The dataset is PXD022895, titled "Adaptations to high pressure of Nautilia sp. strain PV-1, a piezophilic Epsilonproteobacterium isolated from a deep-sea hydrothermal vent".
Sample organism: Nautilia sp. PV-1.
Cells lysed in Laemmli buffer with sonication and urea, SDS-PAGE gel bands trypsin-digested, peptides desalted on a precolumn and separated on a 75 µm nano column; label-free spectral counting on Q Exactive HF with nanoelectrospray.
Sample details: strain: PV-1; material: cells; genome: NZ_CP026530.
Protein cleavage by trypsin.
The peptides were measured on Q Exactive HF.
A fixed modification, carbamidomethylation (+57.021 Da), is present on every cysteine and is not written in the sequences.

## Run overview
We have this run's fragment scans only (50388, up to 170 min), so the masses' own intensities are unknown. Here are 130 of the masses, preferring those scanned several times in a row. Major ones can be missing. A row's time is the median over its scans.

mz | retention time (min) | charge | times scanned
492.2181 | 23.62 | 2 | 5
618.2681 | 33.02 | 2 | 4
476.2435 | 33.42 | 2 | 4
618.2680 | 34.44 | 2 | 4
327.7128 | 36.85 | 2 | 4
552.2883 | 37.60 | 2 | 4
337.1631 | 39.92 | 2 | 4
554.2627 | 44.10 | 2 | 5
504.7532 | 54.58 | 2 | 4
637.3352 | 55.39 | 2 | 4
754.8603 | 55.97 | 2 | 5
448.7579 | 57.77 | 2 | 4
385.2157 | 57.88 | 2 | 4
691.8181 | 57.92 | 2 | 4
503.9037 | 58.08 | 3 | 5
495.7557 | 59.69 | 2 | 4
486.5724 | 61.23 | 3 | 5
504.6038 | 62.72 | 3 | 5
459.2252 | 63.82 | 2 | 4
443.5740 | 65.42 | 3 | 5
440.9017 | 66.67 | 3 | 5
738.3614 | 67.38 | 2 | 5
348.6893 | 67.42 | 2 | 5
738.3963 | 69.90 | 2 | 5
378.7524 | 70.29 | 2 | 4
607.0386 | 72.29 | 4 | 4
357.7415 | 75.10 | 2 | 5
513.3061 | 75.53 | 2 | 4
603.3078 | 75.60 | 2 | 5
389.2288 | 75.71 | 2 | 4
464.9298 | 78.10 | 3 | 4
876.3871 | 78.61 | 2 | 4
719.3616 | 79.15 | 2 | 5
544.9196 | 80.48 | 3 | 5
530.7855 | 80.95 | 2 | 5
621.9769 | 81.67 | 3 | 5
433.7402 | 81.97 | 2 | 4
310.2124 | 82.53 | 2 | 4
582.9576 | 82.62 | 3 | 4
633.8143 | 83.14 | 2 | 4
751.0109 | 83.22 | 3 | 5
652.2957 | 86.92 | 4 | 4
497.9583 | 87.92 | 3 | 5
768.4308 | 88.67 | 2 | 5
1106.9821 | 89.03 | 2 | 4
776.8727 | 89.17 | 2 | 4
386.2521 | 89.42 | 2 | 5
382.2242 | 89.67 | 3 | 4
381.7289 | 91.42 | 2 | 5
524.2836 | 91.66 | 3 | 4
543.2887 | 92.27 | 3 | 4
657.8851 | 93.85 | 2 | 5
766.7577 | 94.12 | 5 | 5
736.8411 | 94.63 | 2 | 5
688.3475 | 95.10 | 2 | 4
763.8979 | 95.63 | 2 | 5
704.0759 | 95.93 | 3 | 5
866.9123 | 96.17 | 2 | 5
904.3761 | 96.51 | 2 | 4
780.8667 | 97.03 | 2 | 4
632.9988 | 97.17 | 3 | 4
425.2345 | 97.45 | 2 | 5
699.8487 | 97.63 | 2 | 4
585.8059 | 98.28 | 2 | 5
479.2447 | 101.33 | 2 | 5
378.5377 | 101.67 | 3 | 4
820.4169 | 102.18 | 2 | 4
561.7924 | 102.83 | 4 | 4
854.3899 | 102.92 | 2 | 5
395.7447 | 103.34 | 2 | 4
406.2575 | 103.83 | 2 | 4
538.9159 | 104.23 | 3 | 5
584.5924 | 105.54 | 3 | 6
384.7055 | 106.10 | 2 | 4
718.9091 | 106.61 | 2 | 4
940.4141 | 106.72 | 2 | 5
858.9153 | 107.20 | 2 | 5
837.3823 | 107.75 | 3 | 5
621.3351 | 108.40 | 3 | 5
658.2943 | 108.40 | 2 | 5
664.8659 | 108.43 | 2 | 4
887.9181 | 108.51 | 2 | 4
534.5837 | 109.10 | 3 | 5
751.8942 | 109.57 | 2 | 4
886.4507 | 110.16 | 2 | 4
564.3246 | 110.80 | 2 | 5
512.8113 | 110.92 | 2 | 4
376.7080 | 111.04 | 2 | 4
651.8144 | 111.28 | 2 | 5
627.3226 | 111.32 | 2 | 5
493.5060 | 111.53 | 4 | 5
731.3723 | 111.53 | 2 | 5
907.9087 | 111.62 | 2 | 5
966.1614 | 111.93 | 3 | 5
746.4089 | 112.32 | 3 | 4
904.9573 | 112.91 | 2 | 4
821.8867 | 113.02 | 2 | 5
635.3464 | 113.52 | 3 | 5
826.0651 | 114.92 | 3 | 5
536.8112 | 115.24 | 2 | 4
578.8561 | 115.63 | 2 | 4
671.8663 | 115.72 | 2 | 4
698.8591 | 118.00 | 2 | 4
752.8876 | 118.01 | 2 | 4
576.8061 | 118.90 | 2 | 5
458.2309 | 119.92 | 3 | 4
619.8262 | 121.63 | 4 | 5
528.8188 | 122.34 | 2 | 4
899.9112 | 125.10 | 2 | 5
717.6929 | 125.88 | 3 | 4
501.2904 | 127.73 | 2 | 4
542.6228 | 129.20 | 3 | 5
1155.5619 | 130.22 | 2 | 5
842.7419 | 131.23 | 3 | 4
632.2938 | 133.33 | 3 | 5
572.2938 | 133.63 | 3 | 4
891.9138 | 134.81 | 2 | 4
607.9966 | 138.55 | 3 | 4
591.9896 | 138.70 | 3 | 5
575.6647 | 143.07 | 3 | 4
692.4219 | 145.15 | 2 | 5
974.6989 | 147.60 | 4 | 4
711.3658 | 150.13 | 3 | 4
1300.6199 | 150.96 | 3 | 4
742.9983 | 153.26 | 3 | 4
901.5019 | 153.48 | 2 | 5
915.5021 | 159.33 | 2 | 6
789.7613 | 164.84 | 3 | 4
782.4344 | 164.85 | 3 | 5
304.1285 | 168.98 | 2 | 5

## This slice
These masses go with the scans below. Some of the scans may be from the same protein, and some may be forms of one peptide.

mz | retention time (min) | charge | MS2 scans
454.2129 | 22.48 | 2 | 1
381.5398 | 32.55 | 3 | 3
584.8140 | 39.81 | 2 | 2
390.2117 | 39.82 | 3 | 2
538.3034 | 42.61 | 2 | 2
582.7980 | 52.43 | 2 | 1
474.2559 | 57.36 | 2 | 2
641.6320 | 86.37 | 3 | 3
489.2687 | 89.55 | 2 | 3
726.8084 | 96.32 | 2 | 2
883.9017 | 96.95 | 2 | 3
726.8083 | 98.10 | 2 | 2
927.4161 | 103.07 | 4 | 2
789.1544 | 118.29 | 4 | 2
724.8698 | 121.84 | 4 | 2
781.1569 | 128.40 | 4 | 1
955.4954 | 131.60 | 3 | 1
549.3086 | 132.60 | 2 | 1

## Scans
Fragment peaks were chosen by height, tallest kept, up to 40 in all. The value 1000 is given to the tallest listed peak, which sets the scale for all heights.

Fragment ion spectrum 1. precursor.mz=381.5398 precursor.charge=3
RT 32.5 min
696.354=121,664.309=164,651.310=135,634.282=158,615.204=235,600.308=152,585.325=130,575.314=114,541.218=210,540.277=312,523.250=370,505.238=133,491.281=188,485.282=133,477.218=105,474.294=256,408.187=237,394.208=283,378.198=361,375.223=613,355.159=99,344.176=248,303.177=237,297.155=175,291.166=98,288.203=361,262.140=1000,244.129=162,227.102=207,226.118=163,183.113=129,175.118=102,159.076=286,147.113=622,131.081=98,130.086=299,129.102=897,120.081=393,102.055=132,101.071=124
Possible sequences:
1. EGKPEQVIDK: 90%
Source protein: Elongation factor Ts (tsf, B9L8B2, Nautilia profundicola)
Peak assignments: 101.071 is Q immonium, 102.055 is a1, 129.102 is y1-H2O, 130.086 is y1-NH3, 147.113 is y1, 159.076 is a2, 227.102 is internal PE, 244.129 is y2-H2O, 262.140 is y2, 297.155 is b3-H2O, 355.159 is internal PEQ, 375.223 is y3, 394.208 is b4-H2O, 474.294 is y4, 523.250 is b5-H2O, 585.325 is y5-NH3, 651.310 is b6-H2O
Another precursor seems to contribute: M(+15.99)GHAGAIISGSK (3+), giving 291.166 is y3, 378.198 is y4, 491.281 is y5, 541.218 is b6

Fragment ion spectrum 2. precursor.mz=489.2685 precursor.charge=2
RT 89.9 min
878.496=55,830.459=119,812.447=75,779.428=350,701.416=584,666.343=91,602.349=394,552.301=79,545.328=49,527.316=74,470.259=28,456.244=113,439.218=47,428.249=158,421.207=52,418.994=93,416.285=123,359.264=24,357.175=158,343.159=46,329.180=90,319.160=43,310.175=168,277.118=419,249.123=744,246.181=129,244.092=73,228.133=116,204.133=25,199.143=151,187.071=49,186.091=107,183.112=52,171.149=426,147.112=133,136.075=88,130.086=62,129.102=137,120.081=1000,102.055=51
Possible sequences:
1. FEVGEGLVK: 99%
Source protein: Elongation factor Ts (tsf, B9L8B2, Nautilia profundicola)
Peak assignments: 102.055 is E immonium, 120.081 is F immonium, 129.102 is y1-H2O, 130.086 is y1-NH3, 147.112 is y1, 187.071 is internal GE, 244.092 is internal GEG, 246.181 is y2, 249.123 is a2, 277.118 is b2, 343.159 is internal VGEG, 357.175 is internal GEGL, 359.264 is y3, 416.285 is y4, 527.316 is y5-H2O, 545.328 is y5, 602.349 is y6, 701.416 is y7, 812.447 is y8-H2O, 830.459 is y8

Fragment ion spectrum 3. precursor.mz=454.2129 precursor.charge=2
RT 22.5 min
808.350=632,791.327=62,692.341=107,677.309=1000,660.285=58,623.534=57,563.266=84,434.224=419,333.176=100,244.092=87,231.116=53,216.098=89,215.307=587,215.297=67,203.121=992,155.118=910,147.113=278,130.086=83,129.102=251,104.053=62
Possible sequences:
1. VMNETGEK: 99%
Source protein: Uncharacterized protein (NAMH_0578, B9L8N6, Nautilia profundicola)
Peak assignments: 104.053 is M immonium, 129.102 is y1-H2O, 130.086 is y1-NH3, 147.113 is y1, 203.121 is a2, 216.098 is internal NE-CO, 231.116 is b2, 244.092 is internal NE, 333.176 is y3, 434.224 is y4, 563.266 is y5, 660.285 is y6-NH3, 677.309 is y6, 791.327 is y7-NH3, 808.350 is y7

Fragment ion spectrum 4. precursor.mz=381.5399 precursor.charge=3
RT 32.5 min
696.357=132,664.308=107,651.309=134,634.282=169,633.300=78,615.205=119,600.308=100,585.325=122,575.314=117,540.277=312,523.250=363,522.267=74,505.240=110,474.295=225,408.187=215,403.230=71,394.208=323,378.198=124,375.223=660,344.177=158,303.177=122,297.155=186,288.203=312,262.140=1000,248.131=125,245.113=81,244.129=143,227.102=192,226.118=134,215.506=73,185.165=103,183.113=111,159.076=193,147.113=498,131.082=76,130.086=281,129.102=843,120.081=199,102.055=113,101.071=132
The same precursor as scan 1 and at about the same time. The peaks in common include that scan's y1, y2, y3 and y4.
Possible sequences:
1. EGKPEQVIDK: 90%
Source protein: Elongation factor Ts (tsf, B9L8B2, Nautilia profundicola)
Peak assignments: 101.071 is Q immonium, 102.055 is a1, 129.102 is y1-H2O, 130.086 is y1-NH3, 147.113 is y1, 159.076 is a2, 227.102 is internal PE, 244.129 is y2-H2O, 245.113 is y2-NH3, 262.140 is y2, 297.155 is b3-H2O, 375.223 is y3, 394.208 is b4-H2O, 474.295 is y4, 523.250 is b5-H2O, 585.325 is y5-NH3, 651.309 is b6-H2O

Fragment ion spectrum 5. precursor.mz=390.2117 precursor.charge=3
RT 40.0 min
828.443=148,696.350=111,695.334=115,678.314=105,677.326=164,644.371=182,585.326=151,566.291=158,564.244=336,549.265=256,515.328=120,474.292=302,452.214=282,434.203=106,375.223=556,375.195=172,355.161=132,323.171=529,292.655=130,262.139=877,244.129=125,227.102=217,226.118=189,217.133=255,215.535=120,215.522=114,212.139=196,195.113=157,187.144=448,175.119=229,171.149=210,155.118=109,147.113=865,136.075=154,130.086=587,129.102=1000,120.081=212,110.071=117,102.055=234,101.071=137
Against scan 4, the neutral mass is about 26.02 Da heavier. Recurring here: scan 4's y1, y2, y3 and y4.
Possible sequences:
1. (+26.02)-EGKPEQVIDK: 85%
Source protein: Elongation factor Ts (tsf, B9L8B2, Nautilia profundicola)
Peak assignments: 101.071 is Q immonium, 102.055 is E immonium, 129.102 is y1-H2O, 130.086 is y1-NH3, 147.113 is y1, 227.102 is internal PE, 244.129 is y2-H2O, 262.139 is y2, 323.171 is b3-H2O, 355.161 is internal PEQ, 375.223 is y3, 474.292 is y4, 549.265 is b5-H2O, 585.326 is y5-NH3, 677.326 is b6-H2O, 678.314 is b6-NH3, 695.334 is b6, 828.443 is y7

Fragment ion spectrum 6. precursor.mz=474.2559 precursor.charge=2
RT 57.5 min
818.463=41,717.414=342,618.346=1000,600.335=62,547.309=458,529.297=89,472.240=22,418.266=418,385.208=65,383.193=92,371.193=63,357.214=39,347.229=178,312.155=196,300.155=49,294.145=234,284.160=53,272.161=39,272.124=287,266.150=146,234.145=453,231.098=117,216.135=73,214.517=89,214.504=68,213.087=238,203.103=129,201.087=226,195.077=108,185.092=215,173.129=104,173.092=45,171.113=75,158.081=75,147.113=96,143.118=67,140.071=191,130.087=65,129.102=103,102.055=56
Possible sequences:
1. ETVAEALSK: 99%
Source protein: Elongation factor Ts (tsf, B9L8B2, Nautilia profundicola)
Peak assignments: 102.055 is a1, 129.102 is y1-H2O, 130.087 is y1-NH3, 143.118 is internal VA-CO, 147.113 is y1, 171.113 is internal VA, 173.092 is internal AE-CO, 201.087 is internal AE, 203.103 is a2, 213.087 is b2-H2O, 216.135 is y2-H2O, 231.098 is b2, 234.145 is y2, 272.124 is internal AEA, 272.161 is internal TVA, 300.155 is internal VAE, 312.155 is b3-H2O, 347.229 is y3, 371.193 is internal VAEA, 383.193 is b4-H2O, 385.208 is internal AEAL, 418.266 is y4, 529.297 is y5-H2O, 547.309 is y5, 600.335 is y6-H2O, 618.346 is y6, 717.414 is y7, 818.463 is y8

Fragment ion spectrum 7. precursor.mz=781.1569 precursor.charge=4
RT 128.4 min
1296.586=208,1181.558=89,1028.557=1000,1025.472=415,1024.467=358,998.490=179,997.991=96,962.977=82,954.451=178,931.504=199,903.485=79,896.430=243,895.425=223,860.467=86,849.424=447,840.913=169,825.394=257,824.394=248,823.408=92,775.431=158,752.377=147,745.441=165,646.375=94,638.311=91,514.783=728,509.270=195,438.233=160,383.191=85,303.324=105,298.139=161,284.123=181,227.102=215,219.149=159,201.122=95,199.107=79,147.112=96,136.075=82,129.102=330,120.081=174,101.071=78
Possible sequences:
1. DIAMHIAAMKPQYLNPEAVPADVIEKEK: 90%
Source protein: Elongation factor Ts (tsf, B9L8B2, Nautilia profundicola)
Peak assignments: 101.071 is Q immonium, 129.102 is y1-H2O, 136.075 is Y immonium, 147.112 is y1, 199.107 is internal PE-CO, 201.122 is a2, 227.102 is internal PE, 284.123 is internal PAD, 298.139 is internal PEA, 383.191 is internal VPAD, 514.783 is y9^2, 646.375 is y5, 745.441 is y6, 752.377 is b7, 823.408 is b8, 840.913 is b15-NH3^2, 849.424 is b15^2, 860.467 is y7, 931.504 is y8, 954.451 is b9, 997.991 is b18^2, 998.490 is b18^2 isotope, 1028.557 is y9

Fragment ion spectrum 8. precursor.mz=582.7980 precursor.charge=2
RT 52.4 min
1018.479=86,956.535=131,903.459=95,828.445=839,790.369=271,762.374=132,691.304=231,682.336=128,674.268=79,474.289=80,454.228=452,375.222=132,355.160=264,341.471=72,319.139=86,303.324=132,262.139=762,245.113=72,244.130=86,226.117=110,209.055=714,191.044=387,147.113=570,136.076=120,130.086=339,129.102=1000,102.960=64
Compared with scan 4, this peptide measures about 21.98 Da heavier. Shared peaks include that scan's y1, y2, y3 and y4.
Possible sequences:
1. EGKPEQVIDK with a sodium ion in place of a proton (+21.982 Da) (unlocalised): 90%
Source protein: Elongation factor Ts (tsf, B9L8B2, Nautilia profundicola)
Peak assignments: 129.102 is y1-H2O, 130.086 is y1-NH3, 147.113 is y1, 191.044 is b2-H2O, 209.055 is b2, 244.130 is y2-H2O, 245.113 is y2-NH3, 262.139 is y2, 319.139 is b3-H2O, 355.160 is internal PEQ, 375.222 is y3, 454.228 is internal PEQV, 474.289 is y4, 674.268 is b6-NH3, 682.336 is internal PEQVID, 691.304 is b6, 762.374 is a7, 790.369 is b7, 828.445 is y7, 903.459 is b8, 956.535 is y8, 1018.479 is b9

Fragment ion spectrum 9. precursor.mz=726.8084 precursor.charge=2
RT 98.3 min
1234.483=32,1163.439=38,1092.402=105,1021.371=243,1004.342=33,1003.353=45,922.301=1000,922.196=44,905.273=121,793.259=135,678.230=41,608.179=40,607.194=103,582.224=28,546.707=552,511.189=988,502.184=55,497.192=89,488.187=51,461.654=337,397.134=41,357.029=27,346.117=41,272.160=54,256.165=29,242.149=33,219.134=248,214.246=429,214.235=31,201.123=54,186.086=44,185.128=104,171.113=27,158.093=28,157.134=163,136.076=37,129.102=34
Possible sequences:
1. NACNM(+15.99)ADEVAAALS: 99%
Source protein: Elongation factor Ts (tsf, B9L8B2, Nautilia profundicola)
Peak assignments: 157.134 is internal AL-CO, 158.093 is a2, 171.113 is internal VA, 185.128 is internal AL, 186.086 is b2, 201.123 is y2-H2O, 219.134 is y2, 242.149 is internal VAA, 256.165 is internal AAL, 272.160 is y3-H2O, 346.117 is b3, 607.194 is b5, 678.230 is b6, 793.259 is b7, 905.273 is b8-NH3, 922.301 is b8, 1003.353 is b9-H2O, 1004.342 is b9-NH3, 1021.371 is b9, 1092.402 is b10, 1163.439 is b11, 1234.483 is b12

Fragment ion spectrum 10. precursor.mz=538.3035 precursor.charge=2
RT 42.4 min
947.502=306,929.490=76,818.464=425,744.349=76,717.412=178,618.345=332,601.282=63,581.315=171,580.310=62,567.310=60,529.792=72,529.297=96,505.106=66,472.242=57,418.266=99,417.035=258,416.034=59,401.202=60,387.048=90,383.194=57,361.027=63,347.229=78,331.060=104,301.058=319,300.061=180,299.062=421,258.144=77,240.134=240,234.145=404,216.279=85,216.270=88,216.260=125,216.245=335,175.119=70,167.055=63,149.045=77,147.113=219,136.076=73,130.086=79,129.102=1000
Against scan 6, this peptide measures about 128.10 Da heavier. Shared peaks include scan 6's y1, y2, y3, y4, y6, y7 and y8.
Possible sequences:
1. KETVAEALSK: 99%
Source protein: Elongation factor Ts (tsf, B9L8B2, Nautilia profundicola)
Peak assignments: 129.102 is y1-H2O, 130.086 is y1-NH3, 147.113 is y1, 234.145 is y2, 240.134 is b2-H2O, 258.144 is b2, 347.229 is y3, 401.202 is internal ETVA, 418.266 is y4, 529.297 is b5, 529.792 is precursor-NH3^2, 618.345 is y6, 717.412 is y7, 818.464 is y8, 929.490 is b9, 947.502 is y9

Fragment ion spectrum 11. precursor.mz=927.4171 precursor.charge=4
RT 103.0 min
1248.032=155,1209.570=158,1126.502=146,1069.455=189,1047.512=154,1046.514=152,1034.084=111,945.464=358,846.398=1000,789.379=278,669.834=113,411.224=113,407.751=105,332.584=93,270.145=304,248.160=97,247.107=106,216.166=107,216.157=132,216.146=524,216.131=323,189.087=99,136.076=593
Possible sequences: unassigned

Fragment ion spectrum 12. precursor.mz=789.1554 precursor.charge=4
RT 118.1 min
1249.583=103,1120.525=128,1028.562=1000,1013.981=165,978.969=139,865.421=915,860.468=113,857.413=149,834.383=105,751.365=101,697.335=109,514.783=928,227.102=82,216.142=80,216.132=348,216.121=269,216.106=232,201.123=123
Relative to scan 7, the neutral mass is about 31.99 Da heavier. Recurring here: scan 7's y7, y9 and y9^2. Moved by the same mass, divided by the ion's charge: scan 7's b15^2 to 865.421, b18^2 to 1013.981.
Possible sequences:
1. DIAM(+15.99)HIAAM(+15.99)KPQYLNPEAVPADVIEKEK: 60%
Source protein: Elongation factor Ts (tsf, B9L8B2, Nautilia profundicola), if the peptide is right
Peak assignments: 201.123 is a2, 216.132 is y5^3, 227.102 is internal PE, 514.783 is y9^2, 697.335 is b6, 860.468 is y7, 865.421 is b15^2, 1013.981 is b18^2, 1028.562 is y9

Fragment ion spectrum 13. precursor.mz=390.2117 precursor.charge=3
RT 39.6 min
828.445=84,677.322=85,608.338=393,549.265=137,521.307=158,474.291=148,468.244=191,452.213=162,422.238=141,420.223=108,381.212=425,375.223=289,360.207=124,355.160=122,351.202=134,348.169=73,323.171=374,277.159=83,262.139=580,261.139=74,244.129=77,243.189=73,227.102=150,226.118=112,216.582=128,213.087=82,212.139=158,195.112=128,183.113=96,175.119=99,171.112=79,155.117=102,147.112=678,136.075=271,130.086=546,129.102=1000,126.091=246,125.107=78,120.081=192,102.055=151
Same precursor as scan 5 and at about the same time. Recurring here: scan 5's y1, y2, y3, y4 and y7.
Possible sequences:
1. (+26.02)-EGKPEQVIDK: 85%
Source protein: Elongation factor Ts (tsf, B9L8B2, Nautilia profundicola)
Peak assignments: 102.055 is E immonium, 129.102 is y1-H2O, 130.086 is y1-NH3, 147.112 is y1, 213.087 is b2, 244.129 is y2-H2O, 262.139 is y2, 323.171 is b3-H2O, 348.169 is b6^2, 355.160 is internal PEQ, 375.223 is y3, 420.223 is b4-H2O, 474.291 is y4, 549.265 is b5-H2O, 677.322 is b6-H2O, 828.445 is y7

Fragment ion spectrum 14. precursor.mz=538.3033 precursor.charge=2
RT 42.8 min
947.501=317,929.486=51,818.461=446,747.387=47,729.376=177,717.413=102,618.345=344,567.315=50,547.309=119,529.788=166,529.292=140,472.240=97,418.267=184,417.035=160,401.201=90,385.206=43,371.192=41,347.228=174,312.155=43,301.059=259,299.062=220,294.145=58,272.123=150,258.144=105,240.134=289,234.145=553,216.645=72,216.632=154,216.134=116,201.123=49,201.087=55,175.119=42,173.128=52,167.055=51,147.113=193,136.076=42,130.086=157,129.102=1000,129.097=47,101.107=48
The same precursor as scan 10 and at about the same time. Recurring here: scan 10's y1, y2, y3, y4, y6, y7, y8 and y9.
Possible sequences:
1. KETVAEALSK: 99%
Source protein: Elongation factor Ts (tsf, B9L8B2, Nautilia profundicola)
Peak assignments: 101.107 is a1, 129.102 is y1-H2O, 130.086 is y1-NH3, 147.113 is y1, 173.128 is internal TV-CO, 201.087 is internal AE, 201.123 is internal TV, 216.134 is y2-H2O, 234.145 is y2, 240.134 is b2-H2O, 258.144 is b2, 272.123 is internal AEA, 347.228 is y3, 371.192 is internal VAEA, 385.206 is internal AEAL, 401.201 is internal ETVA, 418.267 is y4, 529.292 is b5, 529.788 is precursor-NH3^2, 547.309 is y5, 618.345 is y6, 717.413 is y7, 729.376 is b7, 818.461 is y8, 929.486 is b9, 947.501 is y9

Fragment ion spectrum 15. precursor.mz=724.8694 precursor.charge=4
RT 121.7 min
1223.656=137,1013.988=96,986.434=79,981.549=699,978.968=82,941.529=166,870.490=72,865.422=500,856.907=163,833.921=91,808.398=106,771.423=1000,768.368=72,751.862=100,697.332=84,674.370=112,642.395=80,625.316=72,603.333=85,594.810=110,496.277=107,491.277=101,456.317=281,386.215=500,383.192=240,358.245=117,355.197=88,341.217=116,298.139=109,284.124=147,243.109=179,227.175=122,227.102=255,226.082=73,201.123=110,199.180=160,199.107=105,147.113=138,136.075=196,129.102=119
Possible sequences:
1. DIAM(+15.99)HIAAM(+15.99)KPQYLNPEAVPADVIEK: 90%
Source protein: Elongation factor Ts (tsf, B9L8B2, Nautilia profundicola)
Peak assignments: 129.102 is y1-H2O, 136.075 is Y immonium, 147.113 is y1, 199.107 is internal PE-CO, 201.123 is a2, 227.102 is internal PE, 284.124 is internal PAD, 298.139 is internal PEA, 383.192 is b4-CH4SO, 386.215 is y7^2, 496.277 is internal PADVI, 603.333 is y5, 625.316 is internal PADVIE, 674.370 is y6, 697.332 is b6, 751.862 is b13^2, 768.368 is b7, 771.423 is y7, 808.398 is b14^2, 856.907 is b15-NH3^2, 865.422 is b15^2, 870.490 is y8, 941.529 is y9, 986.434 is b9, 1013.988 is b18^2

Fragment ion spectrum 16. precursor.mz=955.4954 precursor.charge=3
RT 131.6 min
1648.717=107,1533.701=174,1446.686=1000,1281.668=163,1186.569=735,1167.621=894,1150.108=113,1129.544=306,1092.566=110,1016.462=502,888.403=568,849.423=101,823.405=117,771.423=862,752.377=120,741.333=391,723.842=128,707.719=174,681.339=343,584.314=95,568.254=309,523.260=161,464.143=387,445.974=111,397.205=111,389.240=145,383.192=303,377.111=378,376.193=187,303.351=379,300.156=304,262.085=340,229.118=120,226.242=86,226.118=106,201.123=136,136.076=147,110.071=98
Against scan 7, the neutral mass is about 257.13 Da lighter. The peaks in common include that scan's b7, b8 and b15^2. Moved by the same mass: that scan's y5 to 389.240 (y3 here), y9 to 771.423 (y7 here).
Possible sequences:
1. DIAMHIAAMKPQYLNPEAVPADVIEK: 90%
Source protein: Elongation factor Ts (tsf, B9L8B2, Nautilia profundicola)
Peak assignments: 110.071 is H immonium, 136.076 is Y immonium, 201.123 is a2, 229.118 is b2, 300.156 is b3, 383.192 is internal VPAD, 389.240 is y3, 397.205 is internal PEAV, 568.254 is b5, 584.314 is y11^2, 681.339 is b6, 752.377 is b7, 771.423 is y7, 823.405 is b8, 849.423 is b15^2, 1092.566 is y20^2, 1167.621 is y11, 1281.668 is y12

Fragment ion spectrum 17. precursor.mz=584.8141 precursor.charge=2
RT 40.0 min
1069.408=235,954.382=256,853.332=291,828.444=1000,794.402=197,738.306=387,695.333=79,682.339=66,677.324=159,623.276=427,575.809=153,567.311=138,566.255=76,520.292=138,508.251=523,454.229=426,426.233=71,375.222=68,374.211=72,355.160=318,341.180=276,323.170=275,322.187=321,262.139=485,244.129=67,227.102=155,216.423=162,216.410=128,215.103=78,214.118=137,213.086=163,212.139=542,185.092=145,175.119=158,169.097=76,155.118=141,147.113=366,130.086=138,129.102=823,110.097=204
Possible sequences:
1. (+26.02)-EGKPEQVIDK: 40%
Source protein: Elongation factor Ts (tsf, B9L8B2, Nautilia profundicola), if the peptide is right
Peak assignments: 129.102 is y1-H2O, 130.086 is y1-NH3, 147.113 is y1, 185.092 is a2, 213.086 is b2, 244.129 is y2-H2O, 262.139 is y2, 323.170 is b3-H2O, 341.180 is b3, 355.160 is internal PEQ, 375.222 is y3, 454.229 is internal PEQV, 567.311 is internal PEQVI, 575.809 is precursor-H2O^2, 677.324 is b6-H2O, 682.339 is internal PEQVID, 695.333 is b6, 794.402 is b7, 828.444 is y7

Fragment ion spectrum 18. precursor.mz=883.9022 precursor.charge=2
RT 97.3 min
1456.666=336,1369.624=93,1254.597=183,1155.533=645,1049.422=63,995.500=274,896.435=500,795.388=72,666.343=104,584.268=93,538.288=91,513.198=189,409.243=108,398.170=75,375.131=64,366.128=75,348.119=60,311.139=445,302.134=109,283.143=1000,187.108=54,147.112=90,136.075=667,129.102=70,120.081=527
Possible sequences:
1. FYSDVCVTEQEYVK: 99%
Source protein: Elongation factor Ts (tsf, B9L8B2, Nautilia profundicola)
Peak assignments: 120.081 is F immonium, 129.102 is y1-H2O, 136.075 is Y immonium, 147.112 is y1, 283.143 is a2, 302.134 is internal SDV, 311.139 is b2, 348.119 is internal YSD-H2O, 366.128 is internal YSD, 375.131 is internal DVC, 398.170 is b3, 409.243 is y3, 513.198 is b4, 538.288 is y4, 666.343 is y5, 795.388 is y6, 896.435 is y7, 995.500 is y8, 1155.533 is y9, 1254.597 is y10, 1369.624 is y11, 1456.666 is y12

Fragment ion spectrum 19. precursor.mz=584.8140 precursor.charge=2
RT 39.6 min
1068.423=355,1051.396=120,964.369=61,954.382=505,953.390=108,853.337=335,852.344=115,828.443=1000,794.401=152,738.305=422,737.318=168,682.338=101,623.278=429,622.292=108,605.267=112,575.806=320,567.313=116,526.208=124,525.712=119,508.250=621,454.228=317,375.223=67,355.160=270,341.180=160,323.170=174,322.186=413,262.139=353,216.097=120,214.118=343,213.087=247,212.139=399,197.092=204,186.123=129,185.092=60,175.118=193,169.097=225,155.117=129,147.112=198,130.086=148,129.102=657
The same neutral mass as scan 5, at another charge and at about the same time. The peaks in common include that scan's y1, y2, y3 and y7.
Possible sequences:
1. (+26.02)-EGKPEQVIDK: 80%
Source protein: Elongation factor Ts (tsf, B9L8B2, Nautilia profundicola), if the peptide is right
Peak assignments: 129.102 is y1-H2O, 130.086 is y1-NH3, 147.112 is y1, 185.092 is a2, 213.087 is b2, 262.139 is y2, 323.170 is b3-H2O, 341.180 is b3, 355.160 is internal PEQ, 375.223 is y3, 454.228 is internal PEQV, 567.313 is internal PEQVI, 575.806 is precursor-H2O^2, 682.338 is internal PEQVID, 794.401 is b7, 828.443 is y7

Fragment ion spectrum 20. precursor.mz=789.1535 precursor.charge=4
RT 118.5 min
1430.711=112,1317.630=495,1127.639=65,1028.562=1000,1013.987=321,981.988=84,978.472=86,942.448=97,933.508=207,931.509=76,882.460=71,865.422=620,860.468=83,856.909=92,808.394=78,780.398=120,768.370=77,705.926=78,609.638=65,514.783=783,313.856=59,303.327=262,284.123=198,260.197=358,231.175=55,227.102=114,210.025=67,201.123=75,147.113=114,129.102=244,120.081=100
Compared with scan 7, this peptide measures about 31.99 Da heavier. Shared peaks include that scan's y1, y7, y8, y9 and y9^2. Moved by the same mass, divided by the ion's charge: that scan's b15^2 to 865.422, b18^2 to 1013.987.
Possible sequences:
1. DIAM(+15.99)HIAAM(+15.99)KPQYLNPEAVPADVIEKEK: 90%
Source protein: Elongation factor Ts (tsf, B9L8B2, Nautilia profundicola)
Peak assignments: 129.102 is y1-H2O, 147.113 is y1, 201.123 is a2, 227.102 is internal PE, 284.123 is internal PAD, 514.783 is y9^2, 609.638 is b16^3, 768.370 is b7, 808.394 is b14^2, 856.909 is b15-NH3^2, 860.468 is y7, 865.422 is b15^2, 931.509 is y8, 978.472 is b17^2, 1013.987 is b18^2, 1028.562 is y9, 1127.639 is y10, 1430.711 is b26-H2O^2

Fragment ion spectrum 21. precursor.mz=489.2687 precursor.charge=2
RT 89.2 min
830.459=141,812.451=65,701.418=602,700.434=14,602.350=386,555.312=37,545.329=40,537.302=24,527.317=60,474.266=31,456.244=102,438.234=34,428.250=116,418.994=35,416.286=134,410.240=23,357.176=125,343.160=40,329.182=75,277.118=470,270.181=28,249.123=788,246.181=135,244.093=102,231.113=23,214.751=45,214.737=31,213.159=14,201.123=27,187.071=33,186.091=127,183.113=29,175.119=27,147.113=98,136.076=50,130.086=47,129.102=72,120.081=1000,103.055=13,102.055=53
Same precursor as scan 2. The peaks in common include scan 2's b2, y1, y2, y4, y5, y6, y7 and y8.
Possible sequences:
1. FEVGEGLVK: 99%
Source protein: Elongation factor Ts (tsf, B9L8B2, Nautilia profundicola)
Peak assignments: 102.055 is E immonium, 120.081 is F immonium, 129.102 is y1-H2O, 130.086 is y1-NH3, 147.113 is y1, 187.071 is internal GE, 213.159 is internal LV, 244.093 is internal GEG, 246.181 is y2, 249.123 is a2, 270.181 is internal GLV, 277.118 is b2, 343.160 is internal VGEG, 357.176 is internal GEGL, 416.286 is y4, 527.317 is y5-H2O, 545.329 is y5, 602.350 is y6, 701.418 is y7, 812.451 is y8-H2O, 830.459 is y8

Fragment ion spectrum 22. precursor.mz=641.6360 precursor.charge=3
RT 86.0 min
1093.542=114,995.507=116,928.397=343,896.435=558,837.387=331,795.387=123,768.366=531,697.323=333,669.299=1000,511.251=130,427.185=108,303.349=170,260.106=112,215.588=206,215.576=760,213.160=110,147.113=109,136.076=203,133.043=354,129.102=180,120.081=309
Compared with scan 18, the neutral mass is about 156.10 Da heavier. The peaks in common include scan 18's y1, y6, y7 and y8. Moved by the same mass: scan 18's b4 to 669.299 (b5 here).
Possible sequences:
1. RFYSDVCVTEQEYVK: 90%
Source protein: Elongation factor Ts (tsf, B9L8B2, Nautilia profundicola)
Peak assignments: 120.081 is F immonium, 129.102 is y1-H2O, 133.043 is C(cam) immonium, 136.076 is Y immonium, 147.113 is y1, 260.106 is internal VC, 669.299 is b5, 768.366 is b6, 795.387 is y6, 896.435 is y7, 928.397 is b7, 995.507 is y8

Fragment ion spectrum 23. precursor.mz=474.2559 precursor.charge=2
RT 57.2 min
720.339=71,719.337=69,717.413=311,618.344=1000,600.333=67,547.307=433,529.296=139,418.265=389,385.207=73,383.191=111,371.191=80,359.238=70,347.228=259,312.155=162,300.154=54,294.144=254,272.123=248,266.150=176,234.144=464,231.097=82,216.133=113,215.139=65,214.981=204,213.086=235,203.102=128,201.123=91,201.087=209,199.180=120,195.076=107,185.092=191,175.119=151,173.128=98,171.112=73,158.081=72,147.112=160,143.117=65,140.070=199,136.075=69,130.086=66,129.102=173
Same precursor as scan 6 and at about the same time. Shared peaks include that scan's b2, y1, y2, y3, y4, y5, y6 and y7.
Possible sequences:
1. ETVAEALSK: 99%
Source protein: Elongation factor Ts (tsf, B9L8B2, Nautilia profundicola)
Peak assignments: 129.102 is y1-H2O, 130.086 is y1-NH3, 143.117 is internal VA-CO, 147.112 is y1, 171.112 is internal VA, 201.087 is internal AE, 201.123 is y4-NH3^2, 203.102 is a2, 213.086 is b2-H2O, 216.133 is y2-H2O, 231.097 is b2, 234.144 is y2, 272.123 is internal AEA, 300.154 is internal VAE, 312.155 is b3-H2O, 347.228 is y3, 371.191 is internal VAEA, 383.191 is b4-H2O, 385.207 is internal AEAL, 418.265 is y4, 529.296 is y5-H2O, 547.307 is y5, 600.333 is y6-H2O, 618.344 is y6, 717.413 is y7

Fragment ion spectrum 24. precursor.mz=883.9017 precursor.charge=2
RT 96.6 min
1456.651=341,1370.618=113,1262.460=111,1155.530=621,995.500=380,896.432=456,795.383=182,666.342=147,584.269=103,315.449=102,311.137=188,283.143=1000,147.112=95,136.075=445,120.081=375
Same precursor as scan 18. Shared peaks include scan 18's b2, y1, y5, y6, y7, y8, y9 and y12.
Possible sequences:
1. FYSDVCVTEQEYVK: 99%
Source protein: Elongation factor Ts (tsf, B9L8B2, Nautilia profundicola)
Peak assignments: 120.081 is F immonium, 136.075 is Y immonium, 147.112 is y1, 283.143 is a2, 311.137 is b2, 666.342 is y5, 795.383 is y6, 896.432 is y7, 995.500 is y8, 1155.530 is y9, 1456.651 is y12

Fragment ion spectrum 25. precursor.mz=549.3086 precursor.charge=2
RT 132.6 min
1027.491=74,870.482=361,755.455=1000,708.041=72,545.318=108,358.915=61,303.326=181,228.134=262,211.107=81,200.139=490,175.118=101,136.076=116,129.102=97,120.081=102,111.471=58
Possible sequences:
1. NLDPLWAIR: 99%
Source protein: Uncharacterized protein (NAMH_0578, B9L8N6, Nautilia profundicola)
Peak assignments: 175.118 is y1, 200.139 is a2, 211.107 is b2-NH3, 228.134 is b2, 545.318 is y4, 755.455 is y6, 870.482 is y7

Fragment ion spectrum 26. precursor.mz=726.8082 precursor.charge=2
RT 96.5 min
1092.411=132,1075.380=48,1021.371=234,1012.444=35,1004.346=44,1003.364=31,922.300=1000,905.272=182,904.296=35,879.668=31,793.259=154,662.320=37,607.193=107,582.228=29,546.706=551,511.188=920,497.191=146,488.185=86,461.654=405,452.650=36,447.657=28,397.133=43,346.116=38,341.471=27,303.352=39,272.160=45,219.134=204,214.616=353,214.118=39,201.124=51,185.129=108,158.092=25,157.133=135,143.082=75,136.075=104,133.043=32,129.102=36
Same precursor as scan 9, but 2 min earlier. Shared peaks include that scan's b3, b5, b7, b8, b9, b10 and y2.
Possible sequences:
1. NACNM(+15.99)ADEVAAALS: 99%
Source protein: Elongation factor Ts (tsf, B9L8B2, Nautilia profundicola)
Peak assignments: 133.043 is C(cam) immonium, 143.082 is internal AA, 157.133 is internal AL-CO, 158.092 is a2, 185.129 is internal AL, 201.124 is y2-H2O, 214.118 is internal AAA, 219.134 is y2, 272.160 is y3-H2O, 346.116 is b3, 607.193 is b5, 793.259 is b7, 904.296 is b8-H2O, 905.272 is b8-NH3, 922.300 is b8, 1003.364 is b9-H2O, 1004.346 is b9-NH3, 1021.371 is b9, 1075.380 is b10-NH3, 1092.411 is b10

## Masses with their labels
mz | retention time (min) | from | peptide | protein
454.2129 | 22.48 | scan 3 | VMNETGEK | Uncharacterized protein (B9L8N6)
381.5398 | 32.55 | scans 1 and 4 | EGKPEQVIDK | tsf
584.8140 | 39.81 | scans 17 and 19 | (+26.02)-EGKPEQVIDK (uncertain) | tsf, if the peptide is right
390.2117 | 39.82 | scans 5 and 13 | (+26.02)-EGKPEQVIDK | tsf
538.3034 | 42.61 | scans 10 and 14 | KETVAEALSK | tsf
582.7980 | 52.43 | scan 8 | EGKPEQVIDK plus a sodium ion in place of a proton (+21.982 Da), site not determined | tsf
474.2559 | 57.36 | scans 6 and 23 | ETVAEALSK | tsf
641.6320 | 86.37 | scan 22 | RFYSDVCVTEQEYVK | tsf
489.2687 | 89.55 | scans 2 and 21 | FEVGEGLVK | tsf
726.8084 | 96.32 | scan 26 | NACNM(+15.99)ADEVAAALS | tsf
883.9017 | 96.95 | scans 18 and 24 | FYSDVCVTEQEYVK | tsf
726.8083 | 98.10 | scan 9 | NACNM(+15.99)ADEVAAALS | tsf
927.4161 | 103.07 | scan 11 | not assigned | -
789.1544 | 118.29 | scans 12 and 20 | DIAM(+15.99)HIAAM(+15.99)KPQYLNPEAVPADVIEKEK | tsf
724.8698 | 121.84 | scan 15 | DIAM(+15.99)HIAAM(+15.99)KPQYLNPEAVPADVIEK | tsf
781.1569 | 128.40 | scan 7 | DIAMHIAAMKPQYLNPEAVPADVIEKEK | tsf
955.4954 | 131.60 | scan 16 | DIAMHIAAMKPQYLNPEAVPADVIEK | tsf
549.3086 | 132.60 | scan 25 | NLDPLWAIR | Uncharacterized protein (B9L8N6)

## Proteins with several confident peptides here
- Scans 1, 2, 4, 5, 6, 7, 8, 9, 10, 13, 14, 15, 16, 18, 20, 21, 22, 23, 24 and 26: 9 peptides of Elongation factor Ts (tsf, B9L8B2, Nautilia profundicola). These scans cover residues 187-214, 224-233, 241-255, 259-268 and 285-307 of its 307 residues. Scans 12, 17 and 19 may belong here too.
- Scans 3 and 25: 2 peptides of Uncharacterized protein (NAMH_0578, B9L8N6, Nautilia profundicola). These scans cover residues 395-402 and 477-485 of its 577 residues.